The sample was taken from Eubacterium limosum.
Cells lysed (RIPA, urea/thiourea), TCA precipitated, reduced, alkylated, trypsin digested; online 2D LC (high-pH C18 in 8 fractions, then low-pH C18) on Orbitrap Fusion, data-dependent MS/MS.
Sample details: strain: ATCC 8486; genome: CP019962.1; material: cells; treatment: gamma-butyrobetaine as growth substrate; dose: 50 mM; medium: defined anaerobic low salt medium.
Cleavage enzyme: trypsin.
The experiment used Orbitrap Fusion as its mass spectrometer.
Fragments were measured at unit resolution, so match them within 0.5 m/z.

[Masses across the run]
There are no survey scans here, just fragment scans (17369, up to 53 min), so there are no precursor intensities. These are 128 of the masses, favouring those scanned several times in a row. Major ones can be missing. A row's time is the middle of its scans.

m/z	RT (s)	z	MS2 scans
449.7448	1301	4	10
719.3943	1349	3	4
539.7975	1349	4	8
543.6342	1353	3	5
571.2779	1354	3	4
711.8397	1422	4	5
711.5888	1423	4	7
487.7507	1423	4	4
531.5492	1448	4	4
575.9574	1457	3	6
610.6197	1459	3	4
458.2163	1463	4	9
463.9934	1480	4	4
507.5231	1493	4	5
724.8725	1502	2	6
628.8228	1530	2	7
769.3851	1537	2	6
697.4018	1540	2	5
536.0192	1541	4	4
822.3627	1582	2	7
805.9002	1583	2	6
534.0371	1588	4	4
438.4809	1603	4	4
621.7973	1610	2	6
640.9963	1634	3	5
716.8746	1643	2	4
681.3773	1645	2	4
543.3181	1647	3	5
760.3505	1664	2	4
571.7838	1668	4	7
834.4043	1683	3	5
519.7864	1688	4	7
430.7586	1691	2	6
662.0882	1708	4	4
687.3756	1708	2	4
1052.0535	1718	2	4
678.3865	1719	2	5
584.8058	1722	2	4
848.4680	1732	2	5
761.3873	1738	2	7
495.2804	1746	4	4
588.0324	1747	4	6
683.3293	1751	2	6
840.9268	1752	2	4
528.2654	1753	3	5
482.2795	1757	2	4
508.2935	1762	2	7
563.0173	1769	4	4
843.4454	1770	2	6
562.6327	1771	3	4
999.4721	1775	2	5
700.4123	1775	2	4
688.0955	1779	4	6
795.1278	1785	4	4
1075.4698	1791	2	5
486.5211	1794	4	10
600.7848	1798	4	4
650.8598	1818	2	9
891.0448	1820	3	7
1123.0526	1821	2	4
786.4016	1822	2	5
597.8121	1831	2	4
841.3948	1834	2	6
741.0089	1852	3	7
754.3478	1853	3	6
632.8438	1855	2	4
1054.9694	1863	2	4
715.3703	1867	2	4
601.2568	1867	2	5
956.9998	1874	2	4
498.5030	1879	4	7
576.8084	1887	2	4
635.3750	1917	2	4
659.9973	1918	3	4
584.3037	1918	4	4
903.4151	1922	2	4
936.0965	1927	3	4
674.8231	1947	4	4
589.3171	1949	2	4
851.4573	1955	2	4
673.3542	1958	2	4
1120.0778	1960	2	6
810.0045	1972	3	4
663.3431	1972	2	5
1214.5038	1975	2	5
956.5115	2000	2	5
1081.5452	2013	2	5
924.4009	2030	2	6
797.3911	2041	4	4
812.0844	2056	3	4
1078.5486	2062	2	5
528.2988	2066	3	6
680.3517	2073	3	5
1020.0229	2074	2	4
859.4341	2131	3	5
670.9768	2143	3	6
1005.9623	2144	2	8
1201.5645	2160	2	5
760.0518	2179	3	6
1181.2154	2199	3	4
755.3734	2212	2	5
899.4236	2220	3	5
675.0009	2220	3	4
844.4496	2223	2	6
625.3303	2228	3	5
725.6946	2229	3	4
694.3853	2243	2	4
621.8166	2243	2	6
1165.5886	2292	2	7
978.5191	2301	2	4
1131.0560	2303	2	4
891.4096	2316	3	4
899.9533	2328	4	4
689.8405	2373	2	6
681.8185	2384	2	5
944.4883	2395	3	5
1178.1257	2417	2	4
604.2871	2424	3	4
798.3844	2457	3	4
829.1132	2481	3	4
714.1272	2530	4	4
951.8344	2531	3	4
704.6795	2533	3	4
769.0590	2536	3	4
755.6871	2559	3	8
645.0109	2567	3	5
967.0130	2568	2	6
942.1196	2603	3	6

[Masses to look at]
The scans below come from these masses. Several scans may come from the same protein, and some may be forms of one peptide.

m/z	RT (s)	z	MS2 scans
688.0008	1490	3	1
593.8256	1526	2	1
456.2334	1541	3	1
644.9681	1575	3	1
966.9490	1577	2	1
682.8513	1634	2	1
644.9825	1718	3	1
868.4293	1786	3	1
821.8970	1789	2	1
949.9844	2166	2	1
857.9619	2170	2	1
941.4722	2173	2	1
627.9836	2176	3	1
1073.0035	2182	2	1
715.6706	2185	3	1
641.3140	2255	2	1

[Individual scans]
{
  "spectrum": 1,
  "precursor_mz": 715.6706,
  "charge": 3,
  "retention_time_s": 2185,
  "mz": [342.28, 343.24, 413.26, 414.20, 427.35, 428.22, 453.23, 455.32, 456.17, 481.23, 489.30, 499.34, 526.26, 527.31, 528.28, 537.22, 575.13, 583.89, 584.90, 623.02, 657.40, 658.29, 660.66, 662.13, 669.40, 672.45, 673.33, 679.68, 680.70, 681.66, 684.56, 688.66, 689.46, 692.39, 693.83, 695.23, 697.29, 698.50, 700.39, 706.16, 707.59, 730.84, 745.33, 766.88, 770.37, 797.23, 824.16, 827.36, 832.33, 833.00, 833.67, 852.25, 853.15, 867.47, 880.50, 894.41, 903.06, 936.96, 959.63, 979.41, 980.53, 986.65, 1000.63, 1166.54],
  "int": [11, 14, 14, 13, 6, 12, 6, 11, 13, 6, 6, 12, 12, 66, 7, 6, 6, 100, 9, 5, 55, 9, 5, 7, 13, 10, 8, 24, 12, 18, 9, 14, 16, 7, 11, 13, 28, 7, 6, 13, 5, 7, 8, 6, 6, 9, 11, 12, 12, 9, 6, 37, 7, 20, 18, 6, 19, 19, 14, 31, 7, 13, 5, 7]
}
Fragment matches: 692.39 (y7), 1166.54 (y11), 583.89 (y11²⁺), 657.40 (y12²⁺), 730.84 (y13²⁺), 824.16 (y15²⁺), 867.47 (y16²⁺), 903.06 (y17²⁺), 959.63 (y18²⁺), 499.34 (b6), 832.33 (b9), 979.41 (b10), 342.28 (y4-H2O), 343.24 (y4-NH3 or b8²⁺), 980.53 (b10 iso1)
ID: GAVLASDAFFPFDDC(+57.02)ATAAAK
Reliability: 0.90

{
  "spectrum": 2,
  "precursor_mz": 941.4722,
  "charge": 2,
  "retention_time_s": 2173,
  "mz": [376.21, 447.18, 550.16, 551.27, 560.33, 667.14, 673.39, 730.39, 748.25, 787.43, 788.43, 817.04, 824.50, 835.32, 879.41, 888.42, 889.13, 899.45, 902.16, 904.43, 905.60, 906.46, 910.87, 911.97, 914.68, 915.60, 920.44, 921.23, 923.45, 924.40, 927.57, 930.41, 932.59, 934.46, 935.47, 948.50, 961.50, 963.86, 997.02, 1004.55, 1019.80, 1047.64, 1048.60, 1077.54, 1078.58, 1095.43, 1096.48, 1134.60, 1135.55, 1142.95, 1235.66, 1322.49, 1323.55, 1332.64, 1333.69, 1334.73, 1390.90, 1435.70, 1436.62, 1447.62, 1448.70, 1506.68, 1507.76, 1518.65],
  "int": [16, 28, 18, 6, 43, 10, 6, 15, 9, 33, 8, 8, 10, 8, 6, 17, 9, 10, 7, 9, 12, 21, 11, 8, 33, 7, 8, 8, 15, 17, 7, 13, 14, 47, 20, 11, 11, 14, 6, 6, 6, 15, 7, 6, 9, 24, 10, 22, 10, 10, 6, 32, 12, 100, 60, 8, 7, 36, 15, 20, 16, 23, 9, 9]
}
Fragment matches: 376.21 (y3), 447.18 (y4), 560.33 (y5), 673.39 (y6), 730.39 (y7), 787.43 (y8), 934.46 (y9), 1047.64 (y10), 1134.60 (y11), 1235.66 (y12), 1332.64 (y13), 1447.62 (y14), 1518.65 (y15), 824.50 (y16²⁺), 550.16 (b5), 748.25 (b7), 835.32 (b8), 948.50 (b9), 1095.43 (b10), 1322.49 (b13), 1435.70 (b14), 1506.68 (b15), 930.41 (b9-H2O), 1077.54 (b10-H2O), 920.44 (a9), 932.59 (precursor-H2O²⁺), 551.27 (b5 iso1), 788.43 (y8 iso1), 935.47 (y9 iso1), 1048.60 (y10 iso1), 1096.48 (b10 iso1), 1135.55 (y11 iso1), 1323.55 (b13 iso1), 1333.69 (y13 iso1), 1436.62 (b14 iso1), 1448.70 (y14 iso1), 1507.76 (b15 iso1)
ID: AYEADPTSIFGGIIASNR
Reliability: 0.99

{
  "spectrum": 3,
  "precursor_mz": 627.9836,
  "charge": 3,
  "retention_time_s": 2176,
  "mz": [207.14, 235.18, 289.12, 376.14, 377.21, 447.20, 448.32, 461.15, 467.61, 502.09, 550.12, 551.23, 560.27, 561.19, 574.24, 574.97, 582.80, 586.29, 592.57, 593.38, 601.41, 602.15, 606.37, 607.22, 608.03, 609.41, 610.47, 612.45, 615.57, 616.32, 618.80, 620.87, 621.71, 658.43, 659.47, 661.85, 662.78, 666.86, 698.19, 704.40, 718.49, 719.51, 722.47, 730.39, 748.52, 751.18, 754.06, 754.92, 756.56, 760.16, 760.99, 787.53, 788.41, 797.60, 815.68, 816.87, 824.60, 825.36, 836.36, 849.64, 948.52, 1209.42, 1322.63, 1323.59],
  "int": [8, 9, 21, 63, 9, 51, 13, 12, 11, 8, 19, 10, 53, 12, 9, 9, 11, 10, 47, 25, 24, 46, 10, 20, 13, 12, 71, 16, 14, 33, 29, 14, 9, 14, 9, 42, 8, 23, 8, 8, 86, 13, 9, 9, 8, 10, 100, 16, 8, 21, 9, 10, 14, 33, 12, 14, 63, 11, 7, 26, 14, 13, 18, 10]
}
Same neutral mass as scan 2, in a different charge state and at about the same time. Shared peaks include that scan's b9, b13, y3, y4, y5, y7, y8 and y16²⁺.
Fragment matches: 289.12 (y2), 376.14 (y3), 447.20 (y4), 560.27 (y5), 730.39 (y7), 787.53 (y8), 467.61 (y9²⁺), 618.80 (y12²⁺), 666.86 (y13²⁺), 760.16 (y15²⁺), 824.60 (y16²⁺), 235.18 (b2), 550.12 (b5), 948.52 (b9), 1209.42 (b12), 1322.63 (b13), 661.85 (b13²⁺), 718.49 (b14²⁺), 754.06 (b15²⁺), 797.60 (b16²⁺), 609.41 (y12-H2O²⁺), 788.41 (b16-H2O²⁺), 207.14 (a2), 377.21 (y3 iso1), 448.32 (y4 iso1), 561.19 (y5 iso1), 1323.59 (b13 iso1)
ID: AYEADPTSIFGGIIASNR
Reliability: 0.99

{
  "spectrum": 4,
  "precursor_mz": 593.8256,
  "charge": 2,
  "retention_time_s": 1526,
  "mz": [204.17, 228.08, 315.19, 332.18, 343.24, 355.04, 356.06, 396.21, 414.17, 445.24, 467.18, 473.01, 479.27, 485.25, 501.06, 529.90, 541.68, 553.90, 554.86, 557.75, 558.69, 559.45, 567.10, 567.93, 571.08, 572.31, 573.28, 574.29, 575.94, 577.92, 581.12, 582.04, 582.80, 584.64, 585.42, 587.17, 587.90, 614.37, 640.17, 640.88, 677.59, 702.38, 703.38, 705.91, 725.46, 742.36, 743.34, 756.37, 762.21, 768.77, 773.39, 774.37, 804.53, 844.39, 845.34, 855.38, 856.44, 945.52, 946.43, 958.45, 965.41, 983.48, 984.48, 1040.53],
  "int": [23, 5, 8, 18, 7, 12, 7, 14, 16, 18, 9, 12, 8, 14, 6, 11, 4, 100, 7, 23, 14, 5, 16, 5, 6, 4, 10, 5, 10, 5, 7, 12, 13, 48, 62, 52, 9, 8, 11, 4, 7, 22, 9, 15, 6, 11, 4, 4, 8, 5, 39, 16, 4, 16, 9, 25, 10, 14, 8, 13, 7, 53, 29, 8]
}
Fragment matches: 204.17 (y2), 332.18 (y3), 445.24 (y4), 573.28 (y5), 702.38 (y6), 773.39 (y7), 844.39 (y8), 945.52 (y9), 529.90 (y10²⁺), 343.24 (b4), 414.17 (b5), 485.25 (b6), 614.37 (b7), 742.36 (b8), 855.38 (b9), 983.48 (b10), 1040.53 (b11), 756.37 (y7-NH3), 396.21 (b5-H2O), 467.18 (b6-H2O), 725.46 (b8-NH3), 965.41 (b10-H2O), 584.64 (precursor-H2O²⁺), 574.29 (y5 iso1), 703.38 (y6 iso1), 743.34 (b8 iso1), 774.37 (y7 iso1), 845.34 (y8 iso1), 856.44 (b9 iso1), 946.43 (y9 iso1), 984.48 (b10 iso1)
ID: GALTAAEQLQGK
Reliability: 0.99

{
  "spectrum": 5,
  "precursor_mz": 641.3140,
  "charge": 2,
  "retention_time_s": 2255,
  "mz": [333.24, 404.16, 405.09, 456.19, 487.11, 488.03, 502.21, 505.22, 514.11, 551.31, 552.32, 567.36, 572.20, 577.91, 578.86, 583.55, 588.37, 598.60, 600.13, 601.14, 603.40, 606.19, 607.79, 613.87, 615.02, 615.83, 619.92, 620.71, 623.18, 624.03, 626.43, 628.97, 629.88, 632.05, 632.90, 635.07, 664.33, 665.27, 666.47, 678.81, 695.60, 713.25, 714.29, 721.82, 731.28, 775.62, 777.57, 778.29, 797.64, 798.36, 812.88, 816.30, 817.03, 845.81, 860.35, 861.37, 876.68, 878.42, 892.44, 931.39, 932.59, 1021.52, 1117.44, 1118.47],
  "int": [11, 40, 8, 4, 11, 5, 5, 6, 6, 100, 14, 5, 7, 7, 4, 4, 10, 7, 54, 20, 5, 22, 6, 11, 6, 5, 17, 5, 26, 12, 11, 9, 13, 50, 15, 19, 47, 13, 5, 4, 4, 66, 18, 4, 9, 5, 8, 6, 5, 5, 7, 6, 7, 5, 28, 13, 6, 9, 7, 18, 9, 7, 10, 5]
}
Fragment matches: 333.24 (y2), 404.16 (y3), 551.31 (y4), 664.33 (y5), 777.57 (y6), 892.44 (y7), 1021.52 (y8), 505.22 (b4), 731.28 (b6), 878.42 (b7), 487.11 (b4-H2O), 600.13 (b5-H2O), 713.25 (b6-H2O), 860.35 (b7-H2O), 931.39 (b8-H2O), 1117.44 (b9-H2O), 632.05 (precursor-H2O²⁺), 405.09 (y3 iso1), 488.03 (b4-H2O iso1), 552.32 (y4 iso1), 601.14 (b5-H2O iso1), 665.27 (y5 iso1), 714.29 (b6-H2O iso1), 861.37 (b7-H2O iso1), 932.59 (b8-H2O iso1), 1118.47 (b9-H2O iso1)
ID: EMEDLLFAWK
Reliability: 0.99

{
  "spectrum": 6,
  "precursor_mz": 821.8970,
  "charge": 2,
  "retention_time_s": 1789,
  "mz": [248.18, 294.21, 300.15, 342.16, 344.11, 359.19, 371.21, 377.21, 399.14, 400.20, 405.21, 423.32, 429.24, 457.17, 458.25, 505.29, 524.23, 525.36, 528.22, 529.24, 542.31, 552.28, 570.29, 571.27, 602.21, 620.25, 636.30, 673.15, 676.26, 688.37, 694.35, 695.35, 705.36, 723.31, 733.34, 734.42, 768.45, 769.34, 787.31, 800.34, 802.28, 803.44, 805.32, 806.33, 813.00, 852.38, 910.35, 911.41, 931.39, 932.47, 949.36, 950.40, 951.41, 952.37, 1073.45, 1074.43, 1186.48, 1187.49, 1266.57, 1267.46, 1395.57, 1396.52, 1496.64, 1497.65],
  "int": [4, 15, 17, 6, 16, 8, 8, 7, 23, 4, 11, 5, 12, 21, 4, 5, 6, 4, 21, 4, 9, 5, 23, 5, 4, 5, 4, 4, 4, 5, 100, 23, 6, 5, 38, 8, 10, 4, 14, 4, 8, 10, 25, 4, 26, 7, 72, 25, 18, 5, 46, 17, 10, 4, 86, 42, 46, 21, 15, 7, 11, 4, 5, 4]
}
Fragment matches: 248.18 (y2), 377.21 (y3), 694.35 (y6), 910.35 (y8), 1073.45 (y9), 1186.48 (y10), 344.11 (b3), 457.17 (b4), 570.29 (b5), 733.34 (b6), 949.36 (b8), 1266.57 (b11), 1395.57 (b12), 1496.64 (b13), 359.19 (y3-H2O), 676.26 (y6-H2O), 805.32 (y7-H2O), 528.22 (y9-H2O²⁺), 552.28 (b5-H2O), 802.28 (b7-H2O), 931.39 (b8-H2O), 429.24 (a4), 542.31 (a5), 705.36 (a6), 813.00 (precursor-H2O²⁺), 458.25 (b4 iso1), 571.27 (b5 iso1), 695.35 (y6 iso1), 734.42 (b6 iso1), 911.41 (y8 iso1), 932.47 (b8-H2O iso1), 950.40 (b8 iso1), 1074.43 (y9 iso1), 1187.49 (y10 iso1), 1267.46 (b11 iso1), 1396.52 (b12 iso1), 1497.65 (b13 iso1)
ID: LDDILYSEPGYETK
Reliability: 0.99

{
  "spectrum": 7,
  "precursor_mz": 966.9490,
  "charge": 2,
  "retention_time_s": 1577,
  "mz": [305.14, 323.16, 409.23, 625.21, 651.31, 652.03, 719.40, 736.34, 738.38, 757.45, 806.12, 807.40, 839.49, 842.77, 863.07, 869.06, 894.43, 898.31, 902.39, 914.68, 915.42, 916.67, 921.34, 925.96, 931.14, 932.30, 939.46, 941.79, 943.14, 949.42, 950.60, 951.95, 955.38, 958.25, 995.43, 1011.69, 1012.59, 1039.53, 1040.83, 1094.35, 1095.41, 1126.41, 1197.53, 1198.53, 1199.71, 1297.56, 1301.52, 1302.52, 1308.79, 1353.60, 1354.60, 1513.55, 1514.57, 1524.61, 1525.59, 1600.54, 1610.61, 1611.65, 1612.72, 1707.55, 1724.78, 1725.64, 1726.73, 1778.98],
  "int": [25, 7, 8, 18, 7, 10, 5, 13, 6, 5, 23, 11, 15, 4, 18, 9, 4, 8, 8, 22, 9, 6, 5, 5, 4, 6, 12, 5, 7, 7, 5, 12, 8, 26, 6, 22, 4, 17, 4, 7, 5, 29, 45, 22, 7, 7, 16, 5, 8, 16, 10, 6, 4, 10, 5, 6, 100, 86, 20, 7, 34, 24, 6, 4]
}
Fragment matches: 409.23 (y3), 625.21 (y5), 738.38 (y6), 839.49 (y7), 1039.53 (y9), 1126.41 (y10), 1197.53 (y11), 1353.60 (y13), 1513.55 (y14), 757.45 (y14²⁺), 1610.61 (y15), 806.12 (y15²⁺), 1724.78 (y16), 863.07 (y16²⁺), 898.31 (y17²⁺), 323.16 (b3), 736.34 (b7), 807.40 (b8), 894.43 (b9), 1094.35 (b11), 1308.79 (b13), 1524.61 (b15), 305.14 (b3-H2O), 719.40 (b7-NH3), 1095.41 (b11 iso1), 1198.53 (y11 iso1), 1354.60 (y13 iso1), 1514.57 (y14 iso1), 1525.59 (b15 iso1), 1611.65 (y15 iso1), 1725.64 (y16 iso1)
ID: HANPC(+57.02)GVASAETISEAYR
Reliability: 0.99

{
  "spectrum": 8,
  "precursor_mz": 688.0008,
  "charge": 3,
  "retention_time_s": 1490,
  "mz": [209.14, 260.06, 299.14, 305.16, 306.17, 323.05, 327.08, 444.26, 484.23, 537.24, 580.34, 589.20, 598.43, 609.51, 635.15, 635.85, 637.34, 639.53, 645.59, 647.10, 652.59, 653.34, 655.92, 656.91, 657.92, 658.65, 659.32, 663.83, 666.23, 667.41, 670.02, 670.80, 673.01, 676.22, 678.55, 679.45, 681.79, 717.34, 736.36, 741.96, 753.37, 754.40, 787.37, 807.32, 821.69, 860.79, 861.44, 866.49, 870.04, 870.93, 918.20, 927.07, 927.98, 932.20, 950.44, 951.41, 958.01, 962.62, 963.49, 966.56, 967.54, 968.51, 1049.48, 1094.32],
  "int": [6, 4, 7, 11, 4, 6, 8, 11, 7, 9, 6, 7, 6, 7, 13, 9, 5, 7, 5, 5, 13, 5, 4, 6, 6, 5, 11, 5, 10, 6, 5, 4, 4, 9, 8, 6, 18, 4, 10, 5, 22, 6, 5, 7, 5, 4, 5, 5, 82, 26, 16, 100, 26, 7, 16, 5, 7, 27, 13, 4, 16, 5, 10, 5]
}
Fragment matches: 537.24 (y4), 666.23 (y5), 753.37 (y6), 866.49 (y7), 967.54 (y8), 484.23 (y8²⁺), 870.04 (y16²⁺), 927.07 (y17²⁺), 962.62 (y18²⁺), 209.14 (b2), 323.05 (b3), 637.34 (b6), 807.32 (b8), 598.43 (b12²⁺), 958.01 (b18²⁺), 950.44 (y8-NH3), 305.16 (b3-H2O), 736.36 (b7 or y6-NH3), 681.79 (precursor-H2O³⁺), 754.40 (y6 iso1), 951.41 (y8-NH3 iso1), 968.51 (y8 iso1)
ID: HANPC(+57.02)GVASAETISEAYRK via the M+1 peak
Reliability: 0.99

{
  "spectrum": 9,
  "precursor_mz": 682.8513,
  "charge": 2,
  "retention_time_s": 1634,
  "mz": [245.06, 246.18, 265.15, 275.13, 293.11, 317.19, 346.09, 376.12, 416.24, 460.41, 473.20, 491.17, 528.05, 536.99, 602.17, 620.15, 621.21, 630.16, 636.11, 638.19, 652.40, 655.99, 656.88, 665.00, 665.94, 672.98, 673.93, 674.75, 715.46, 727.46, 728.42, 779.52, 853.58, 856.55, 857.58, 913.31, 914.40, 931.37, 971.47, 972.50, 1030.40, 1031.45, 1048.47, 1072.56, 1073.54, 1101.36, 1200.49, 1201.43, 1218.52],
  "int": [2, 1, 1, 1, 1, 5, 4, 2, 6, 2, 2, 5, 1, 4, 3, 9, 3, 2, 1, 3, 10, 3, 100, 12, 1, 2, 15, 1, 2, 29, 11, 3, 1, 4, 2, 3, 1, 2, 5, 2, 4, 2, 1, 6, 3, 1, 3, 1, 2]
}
Fragment matches: 317.19 (y3), 416.24 (y4), 727.46 (y7), 856.55 (y8), 971.47 (y9), 1072.56 (y10), 536.99 (y10²⁺), 293.11 (b2), 638.19 (b5), 1048.47 (b9), 376.12 (b3-H2O), 491.17 (b4-H2O), 620.15 (b5-H2O), 931.37 (b8-H2O), 1030.40 (b9-H2O), 1200.49 (b11-H2O), 673.93 (precursor-H2O²⁺), 728.42 (y7 iso1), 857.58 (y8 iso1), 972.50 (y9 iso1), 1031.45 (b9-H2O iso1), 1073.54 (y10 iso1), 1201.43 (b11-H2O iso1)
ID: EYTDEPTIVAVK
Reliability: 0.99

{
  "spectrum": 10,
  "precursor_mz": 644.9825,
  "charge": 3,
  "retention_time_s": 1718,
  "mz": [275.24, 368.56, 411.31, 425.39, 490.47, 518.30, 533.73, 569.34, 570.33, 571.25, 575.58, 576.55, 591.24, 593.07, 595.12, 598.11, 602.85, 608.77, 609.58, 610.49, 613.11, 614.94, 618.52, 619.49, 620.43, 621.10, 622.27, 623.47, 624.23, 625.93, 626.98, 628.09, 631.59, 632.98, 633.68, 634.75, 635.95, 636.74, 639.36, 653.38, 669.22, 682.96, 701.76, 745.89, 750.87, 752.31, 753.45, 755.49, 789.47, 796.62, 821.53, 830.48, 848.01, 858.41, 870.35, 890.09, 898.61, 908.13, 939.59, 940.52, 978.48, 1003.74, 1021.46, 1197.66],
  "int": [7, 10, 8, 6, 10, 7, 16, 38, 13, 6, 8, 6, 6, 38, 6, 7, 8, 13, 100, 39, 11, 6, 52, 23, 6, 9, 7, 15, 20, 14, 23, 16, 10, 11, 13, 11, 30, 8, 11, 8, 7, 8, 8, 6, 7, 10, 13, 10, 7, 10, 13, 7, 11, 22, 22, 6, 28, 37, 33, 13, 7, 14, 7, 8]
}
Fragment matches: 275.24 (y2), 518.30 (y4), 908.13 (y8), 1021.46 (y9), 591.24 (y10²⁺), 745.89 (y13²⁺), 796.62 (y14²⁺), 870.35 (y15²⁺), 898.61 (y16²⁺), 653.38 (b6), 752.31 (b7), 1197.66 (b11), 639.36 (precursor-H2O³⁺)
ID: HGFTPLVC(+57.02)IGDSMQDKK
Reliability: 0.99

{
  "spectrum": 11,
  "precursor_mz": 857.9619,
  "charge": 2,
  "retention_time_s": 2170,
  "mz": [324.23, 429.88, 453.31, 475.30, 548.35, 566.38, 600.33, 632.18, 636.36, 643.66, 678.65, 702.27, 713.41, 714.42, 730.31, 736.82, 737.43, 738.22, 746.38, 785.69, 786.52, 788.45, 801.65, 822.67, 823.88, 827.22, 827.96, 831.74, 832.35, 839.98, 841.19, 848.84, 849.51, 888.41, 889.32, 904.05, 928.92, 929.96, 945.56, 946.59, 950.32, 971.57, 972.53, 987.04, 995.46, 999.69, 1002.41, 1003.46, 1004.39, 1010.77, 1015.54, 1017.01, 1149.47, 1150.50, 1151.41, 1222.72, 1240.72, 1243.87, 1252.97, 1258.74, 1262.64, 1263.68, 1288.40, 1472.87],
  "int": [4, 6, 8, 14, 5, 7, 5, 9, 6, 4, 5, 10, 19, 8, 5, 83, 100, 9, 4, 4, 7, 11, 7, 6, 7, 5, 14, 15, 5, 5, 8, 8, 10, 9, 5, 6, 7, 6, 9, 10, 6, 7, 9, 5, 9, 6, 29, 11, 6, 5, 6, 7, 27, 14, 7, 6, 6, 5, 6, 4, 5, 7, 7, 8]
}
Fragment matches: 475.30 (y4), 702.27 (y6), 888.41 (y8), 945.56 (y9), 1002.41 (y10), 1149.47 (y11), 1262.64 (y12), 632.18 (y12²⁺), 1472.87 (y14), 736.82 (y14²⁺), 453.31 (b4), 566.38 (b5), 713.41 (b6), 1240.72 (b12), 548.35 (b5-H2O), 995.46 (b10-H2O), 1222.72 (b12-H2O), 714.42 (b6 iso1), 889.32 (y8 iso1), 1003.46 (y10 iso1), 1150.50 (y11 iso1)
ID: EIPLLFGGSVNIDNAR
Reliability: 0.99

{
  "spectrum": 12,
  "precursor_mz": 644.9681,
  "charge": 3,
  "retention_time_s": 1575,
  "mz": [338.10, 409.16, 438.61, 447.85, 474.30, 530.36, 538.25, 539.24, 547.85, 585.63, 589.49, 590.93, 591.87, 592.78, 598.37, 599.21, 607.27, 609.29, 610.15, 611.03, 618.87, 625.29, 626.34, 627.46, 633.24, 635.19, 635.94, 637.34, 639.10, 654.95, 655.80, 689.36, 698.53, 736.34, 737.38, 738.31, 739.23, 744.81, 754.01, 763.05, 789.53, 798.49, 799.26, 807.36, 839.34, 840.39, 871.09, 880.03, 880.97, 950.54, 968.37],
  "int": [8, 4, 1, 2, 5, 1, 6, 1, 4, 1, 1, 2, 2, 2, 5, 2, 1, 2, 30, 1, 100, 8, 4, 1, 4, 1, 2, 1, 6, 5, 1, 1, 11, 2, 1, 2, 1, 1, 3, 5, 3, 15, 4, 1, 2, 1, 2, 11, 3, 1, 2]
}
The same neutral mass as scan 7, in a different charge state and at about the same time. Shared peaks include scan 7's y3, y5 and y6.
Fragment matches: 338.10 (y2), 409.16 (y3), 538.25 (y4), 625.29 (y5), 738.31 (y6), 547.85 (b11²⁺), 598.37 (b12²⁺), 654.95 (b13²⁺), 698.53 (b14²⁺), 798.49 (b16²⁺), 880.03 (b17²⁺), 474.30 (b10-H2O²⁺), 539.24 (y4 iso1), 626.34 (y5 iso1), 739.23 (y6 iso1)
ID: HANPC(+57.02)GVASAETISEAYR
Reliability: 0.99

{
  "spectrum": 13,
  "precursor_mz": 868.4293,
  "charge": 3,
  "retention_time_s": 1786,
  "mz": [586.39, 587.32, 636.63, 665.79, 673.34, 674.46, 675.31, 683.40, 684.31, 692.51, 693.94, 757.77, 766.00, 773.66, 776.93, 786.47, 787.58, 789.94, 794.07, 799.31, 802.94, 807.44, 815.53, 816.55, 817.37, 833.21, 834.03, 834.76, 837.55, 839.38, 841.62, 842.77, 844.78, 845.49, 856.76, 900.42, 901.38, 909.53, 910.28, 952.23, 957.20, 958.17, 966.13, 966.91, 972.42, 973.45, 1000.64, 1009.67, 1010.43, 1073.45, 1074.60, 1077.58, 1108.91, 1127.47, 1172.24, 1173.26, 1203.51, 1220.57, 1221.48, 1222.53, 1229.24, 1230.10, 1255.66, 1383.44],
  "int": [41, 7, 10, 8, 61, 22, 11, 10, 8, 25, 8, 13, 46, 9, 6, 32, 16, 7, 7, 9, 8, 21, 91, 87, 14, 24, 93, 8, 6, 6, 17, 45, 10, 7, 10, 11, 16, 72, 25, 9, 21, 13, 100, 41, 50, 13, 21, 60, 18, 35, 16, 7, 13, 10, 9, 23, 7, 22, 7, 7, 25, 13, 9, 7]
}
Fragment matches: 586.39 (y5), 673.34 (y6), 786.47 (y7), 972.42 (y9), 1073.45 (y10), 1220.57 (y11), 1127.47 (b10), 1255.66 (b12), 1383.44 (b13), 692.51 (b13²⁺), 766.00 (b14²⁺), 844.78 (b16²⁺), 909.53 (b17²⁺), 966.13 (b18²⁺), 1009.67 (b19²⁺), 1229.24 (b23²⁺), 1203.51 (y11-NH3), 665.79 (y12-H2O²⁺), 683.40 (b13-H2O²⁺), 807.44 (b15-H2O²⁺), 900.42 (b17-H2O²⁺), 1000.64 (b19-H2O²⁺), 587.32 (y5 iso1), 674.46 (y6 iso1), 787.58 (y7 iso1), 973.45 (y9 iso1), 1074.60 (y10 iso1), 1221.48 (y11 iso1)
ID: LGAQNVHYEDAGQFTGEISPTQLK
Reliability: 0.99

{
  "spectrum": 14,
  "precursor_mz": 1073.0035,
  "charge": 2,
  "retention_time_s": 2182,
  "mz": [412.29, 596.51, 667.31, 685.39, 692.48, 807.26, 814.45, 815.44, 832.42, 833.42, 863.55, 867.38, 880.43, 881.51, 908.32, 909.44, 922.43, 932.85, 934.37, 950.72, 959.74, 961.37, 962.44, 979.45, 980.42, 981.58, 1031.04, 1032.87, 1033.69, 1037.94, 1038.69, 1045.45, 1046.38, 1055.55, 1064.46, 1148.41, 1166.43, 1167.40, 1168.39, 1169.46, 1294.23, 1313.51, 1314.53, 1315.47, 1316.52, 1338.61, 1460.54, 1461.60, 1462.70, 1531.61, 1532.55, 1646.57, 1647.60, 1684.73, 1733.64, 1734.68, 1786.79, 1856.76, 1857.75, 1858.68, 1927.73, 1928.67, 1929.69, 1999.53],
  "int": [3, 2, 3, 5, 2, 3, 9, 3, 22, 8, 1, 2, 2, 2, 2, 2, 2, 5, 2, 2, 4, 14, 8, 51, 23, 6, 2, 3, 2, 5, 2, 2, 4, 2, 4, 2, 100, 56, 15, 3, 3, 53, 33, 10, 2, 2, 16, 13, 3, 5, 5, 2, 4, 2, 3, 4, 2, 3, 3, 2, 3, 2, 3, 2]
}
The same neutral mass as scan 1, at another charge and at about the same time. Shared peaks include that scan's b9, b10, y11 and y16²⁺.
Fragment matches: 807.26 (y8), 922.43 (y9), 1166.43 (y11), 1313.51 (y12), 1460.54 (y13), 1531.61 (y14), 1646.57 (y15), 1733.64 (y16), 867.38 (y16²⁺), 412.29 (b5), 685.39 (b8), 832.42 (b9), 979.45 (b10), 1338.61 (b13), 1684.73 (b16), 1856.76 (b18), 1927.73 (b19), 1148.41 (y11-H2O), 1786.79 (y17-H2O), 667.31 (b8-H2O), 814.45 (b9-H2O), 961.37 (b10-H2O), 815.44 (b9-H2O iso1), 833.42 (b9 iso1), 980.42 (b10 iso1), 1167.40 (y11 iso1), 1314.53 (y12 iso1), 1461.60 (y13 iso1), 1532.55 (y14 iso1), 1734.68 (y16 iso1), 1857.75 (b18 iso1), 1928.67 (b19 iso1)
ID: GAVLASDAFFPFDDC(+57.02)ATAAAK
Reliability: 0.99

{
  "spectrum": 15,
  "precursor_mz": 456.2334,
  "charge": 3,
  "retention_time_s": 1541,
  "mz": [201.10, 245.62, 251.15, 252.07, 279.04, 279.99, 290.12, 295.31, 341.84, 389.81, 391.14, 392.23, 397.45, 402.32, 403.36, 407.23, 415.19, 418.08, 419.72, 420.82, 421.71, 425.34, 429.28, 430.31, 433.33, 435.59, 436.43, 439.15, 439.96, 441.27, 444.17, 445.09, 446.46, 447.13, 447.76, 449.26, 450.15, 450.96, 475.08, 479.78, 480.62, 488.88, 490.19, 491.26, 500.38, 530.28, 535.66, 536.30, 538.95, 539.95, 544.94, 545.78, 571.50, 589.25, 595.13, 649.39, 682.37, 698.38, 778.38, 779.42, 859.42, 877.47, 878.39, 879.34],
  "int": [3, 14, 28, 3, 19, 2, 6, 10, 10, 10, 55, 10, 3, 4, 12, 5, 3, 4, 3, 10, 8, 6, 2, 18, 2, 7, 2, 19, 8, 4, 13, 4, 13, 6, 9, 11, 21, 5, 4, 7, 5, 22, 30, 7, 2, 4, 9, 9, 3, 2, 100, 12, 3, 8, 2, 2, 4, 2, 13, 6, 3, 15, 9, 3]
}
Fragment matches: 290.12 (y2), 391.14 (y3), 490.19 (y4), 245.62 (y4²⁺), 589.25 (y5), 295.31 (y5²⁺), 544.94 (y9²⁺), 279.04 (b2), 649.39 (b5), 778.38 (b6), 389.81 (b6²⁺), 877.47 (b7), 439.15 (b7²⁺), 488.88 (b8²⁺), 859.42 (b7-H2O), 430.31 (b7-H2O²⁺), 251.15 (a2), 392.23 (y3 iso1), 491.26 (y4 iso1), 779.42 (b6 iso1), 878.39 (b7 iso1)
ID: DYEKLEVVTDR
Reliability: 0.99

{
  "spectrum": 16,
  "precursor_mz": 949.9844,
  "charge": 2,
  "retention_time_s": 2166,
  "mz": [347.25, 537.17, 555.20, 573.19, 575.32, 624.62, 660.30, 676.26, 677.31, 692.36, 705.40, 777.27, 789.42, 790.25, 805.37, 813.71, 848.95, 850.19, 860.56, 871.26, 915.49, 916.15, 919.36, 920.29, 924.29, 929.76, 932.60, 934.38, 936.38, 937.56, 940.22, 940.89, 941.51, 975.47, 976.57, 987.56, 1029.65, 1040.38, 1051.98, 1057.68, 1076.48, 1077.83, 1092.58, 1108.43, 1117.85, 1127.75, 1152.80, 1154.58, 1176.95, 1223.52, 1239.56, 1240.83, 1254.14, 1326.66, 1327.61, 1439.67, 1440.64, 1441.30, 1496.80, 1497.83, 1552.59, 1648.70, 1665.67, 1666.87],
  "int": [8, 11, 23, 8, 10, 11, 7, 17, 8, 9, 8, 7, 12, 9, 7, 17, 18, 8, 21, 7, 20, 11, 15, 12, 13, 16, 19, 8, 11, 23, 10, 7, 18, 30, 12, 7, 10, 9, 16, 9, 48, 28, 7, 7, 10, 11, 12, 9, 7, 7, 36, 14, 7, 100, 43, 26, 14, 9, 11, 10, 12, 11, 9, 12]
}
Fragment matches: 347.25 (y3), 575.32 (y5), 676.26 (y6), 789.42 (y7), 860.56 (y8), 975.47 (y9), 1076.48 (y10), 1239.56 (y11), 1326.66 (y12), 1439.67 (y13), 1496.80 (y14), 848.95 (y16²⁺), 573.19 (b6), 660.30 (b7), 924.29 (b9), 1223.52 (b12), 1552.59 (b15), 1665.67 (b16), 555.20 (b6-H2O), 805.37 (b8-H2O), 1092.58 (b11-H2O), 940.89 (precursor-H2O²⁺), 677.31 (y6 iso1), 976.57 (y9 iso1), 1327.61 (y12 iso1), 1440.64 (y13 iso1), 1497.83 (y14 iso1)
ID: TTAEGLSYTDALTDIISK
Reliability: 0.99

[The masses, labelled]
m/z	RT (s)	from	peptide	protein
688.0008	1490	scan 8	HANPC(+57.02)GVASAETISEAYRK via the M+1 peak	purH
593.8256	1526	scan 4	GALTAAEQLQGK	purH
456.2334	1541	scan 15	DYEKLEVVTDR	purH
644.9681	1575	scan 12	HANPC(+57.02)GVASAETISEAYR	purH
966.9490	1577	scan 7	HANPC(+57.02)GVASAETISEAYR	purH
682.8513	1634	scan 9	EYTDEPTIVAVK	purH
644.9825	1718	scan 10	HGFTPLVC(+57.02)IGDSMQDKK	Triosephosphate isomerase (A0AAC9QRM4)
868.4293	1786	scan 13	LGAQNVHYEDAGQFTGEISPTQLK	Triosephosphate isomerase (A0AAC9QRM4)
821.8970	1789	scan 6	LDDILYSEPGYETK	purH
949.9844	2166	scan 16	TTAEGLSYTDALTDIISK	Triosephosphate isomerase (A0AAC9QRM4)
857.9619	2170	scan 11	EIPLLFGGSVNIDNAR	Triosephosphate isomerase (A0AAC9QRM4)
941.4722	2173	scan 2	AYEADPTSIFGGIIASNR	purH
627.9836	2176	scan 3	AYEADPTSIFGGIIASNR	purH
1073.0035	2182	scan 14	GAVLASDAFFPFDDC(+57.02)ATAAAK	purH
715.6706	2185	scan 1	GAVLASDAFFPFDDC(+57.02)ATAAAK	purH
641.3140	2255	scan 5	EMEDLLFAWK	purH

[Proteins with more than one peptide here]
- Scans 1, 2, 3, 4, 5, 6, 7, 8, 9, 12, 14 and 15: 9 peptides of Bifunctional purine biosynthesis protein PurH (purH, A0AAC9W3A8). These scans cover residues 232-243, 262-310, 352-365, 380-390, 396-405 and 450-470 of its 510 residues.
- Scans 10, 11, 13 and 16: 4 peptides of Triosephosphate isomerase (B2M23_01955, A0AAC9QRM4). These scans cover residues 15-32, 63-86, 121-137 and 207-222 of its 257 residues.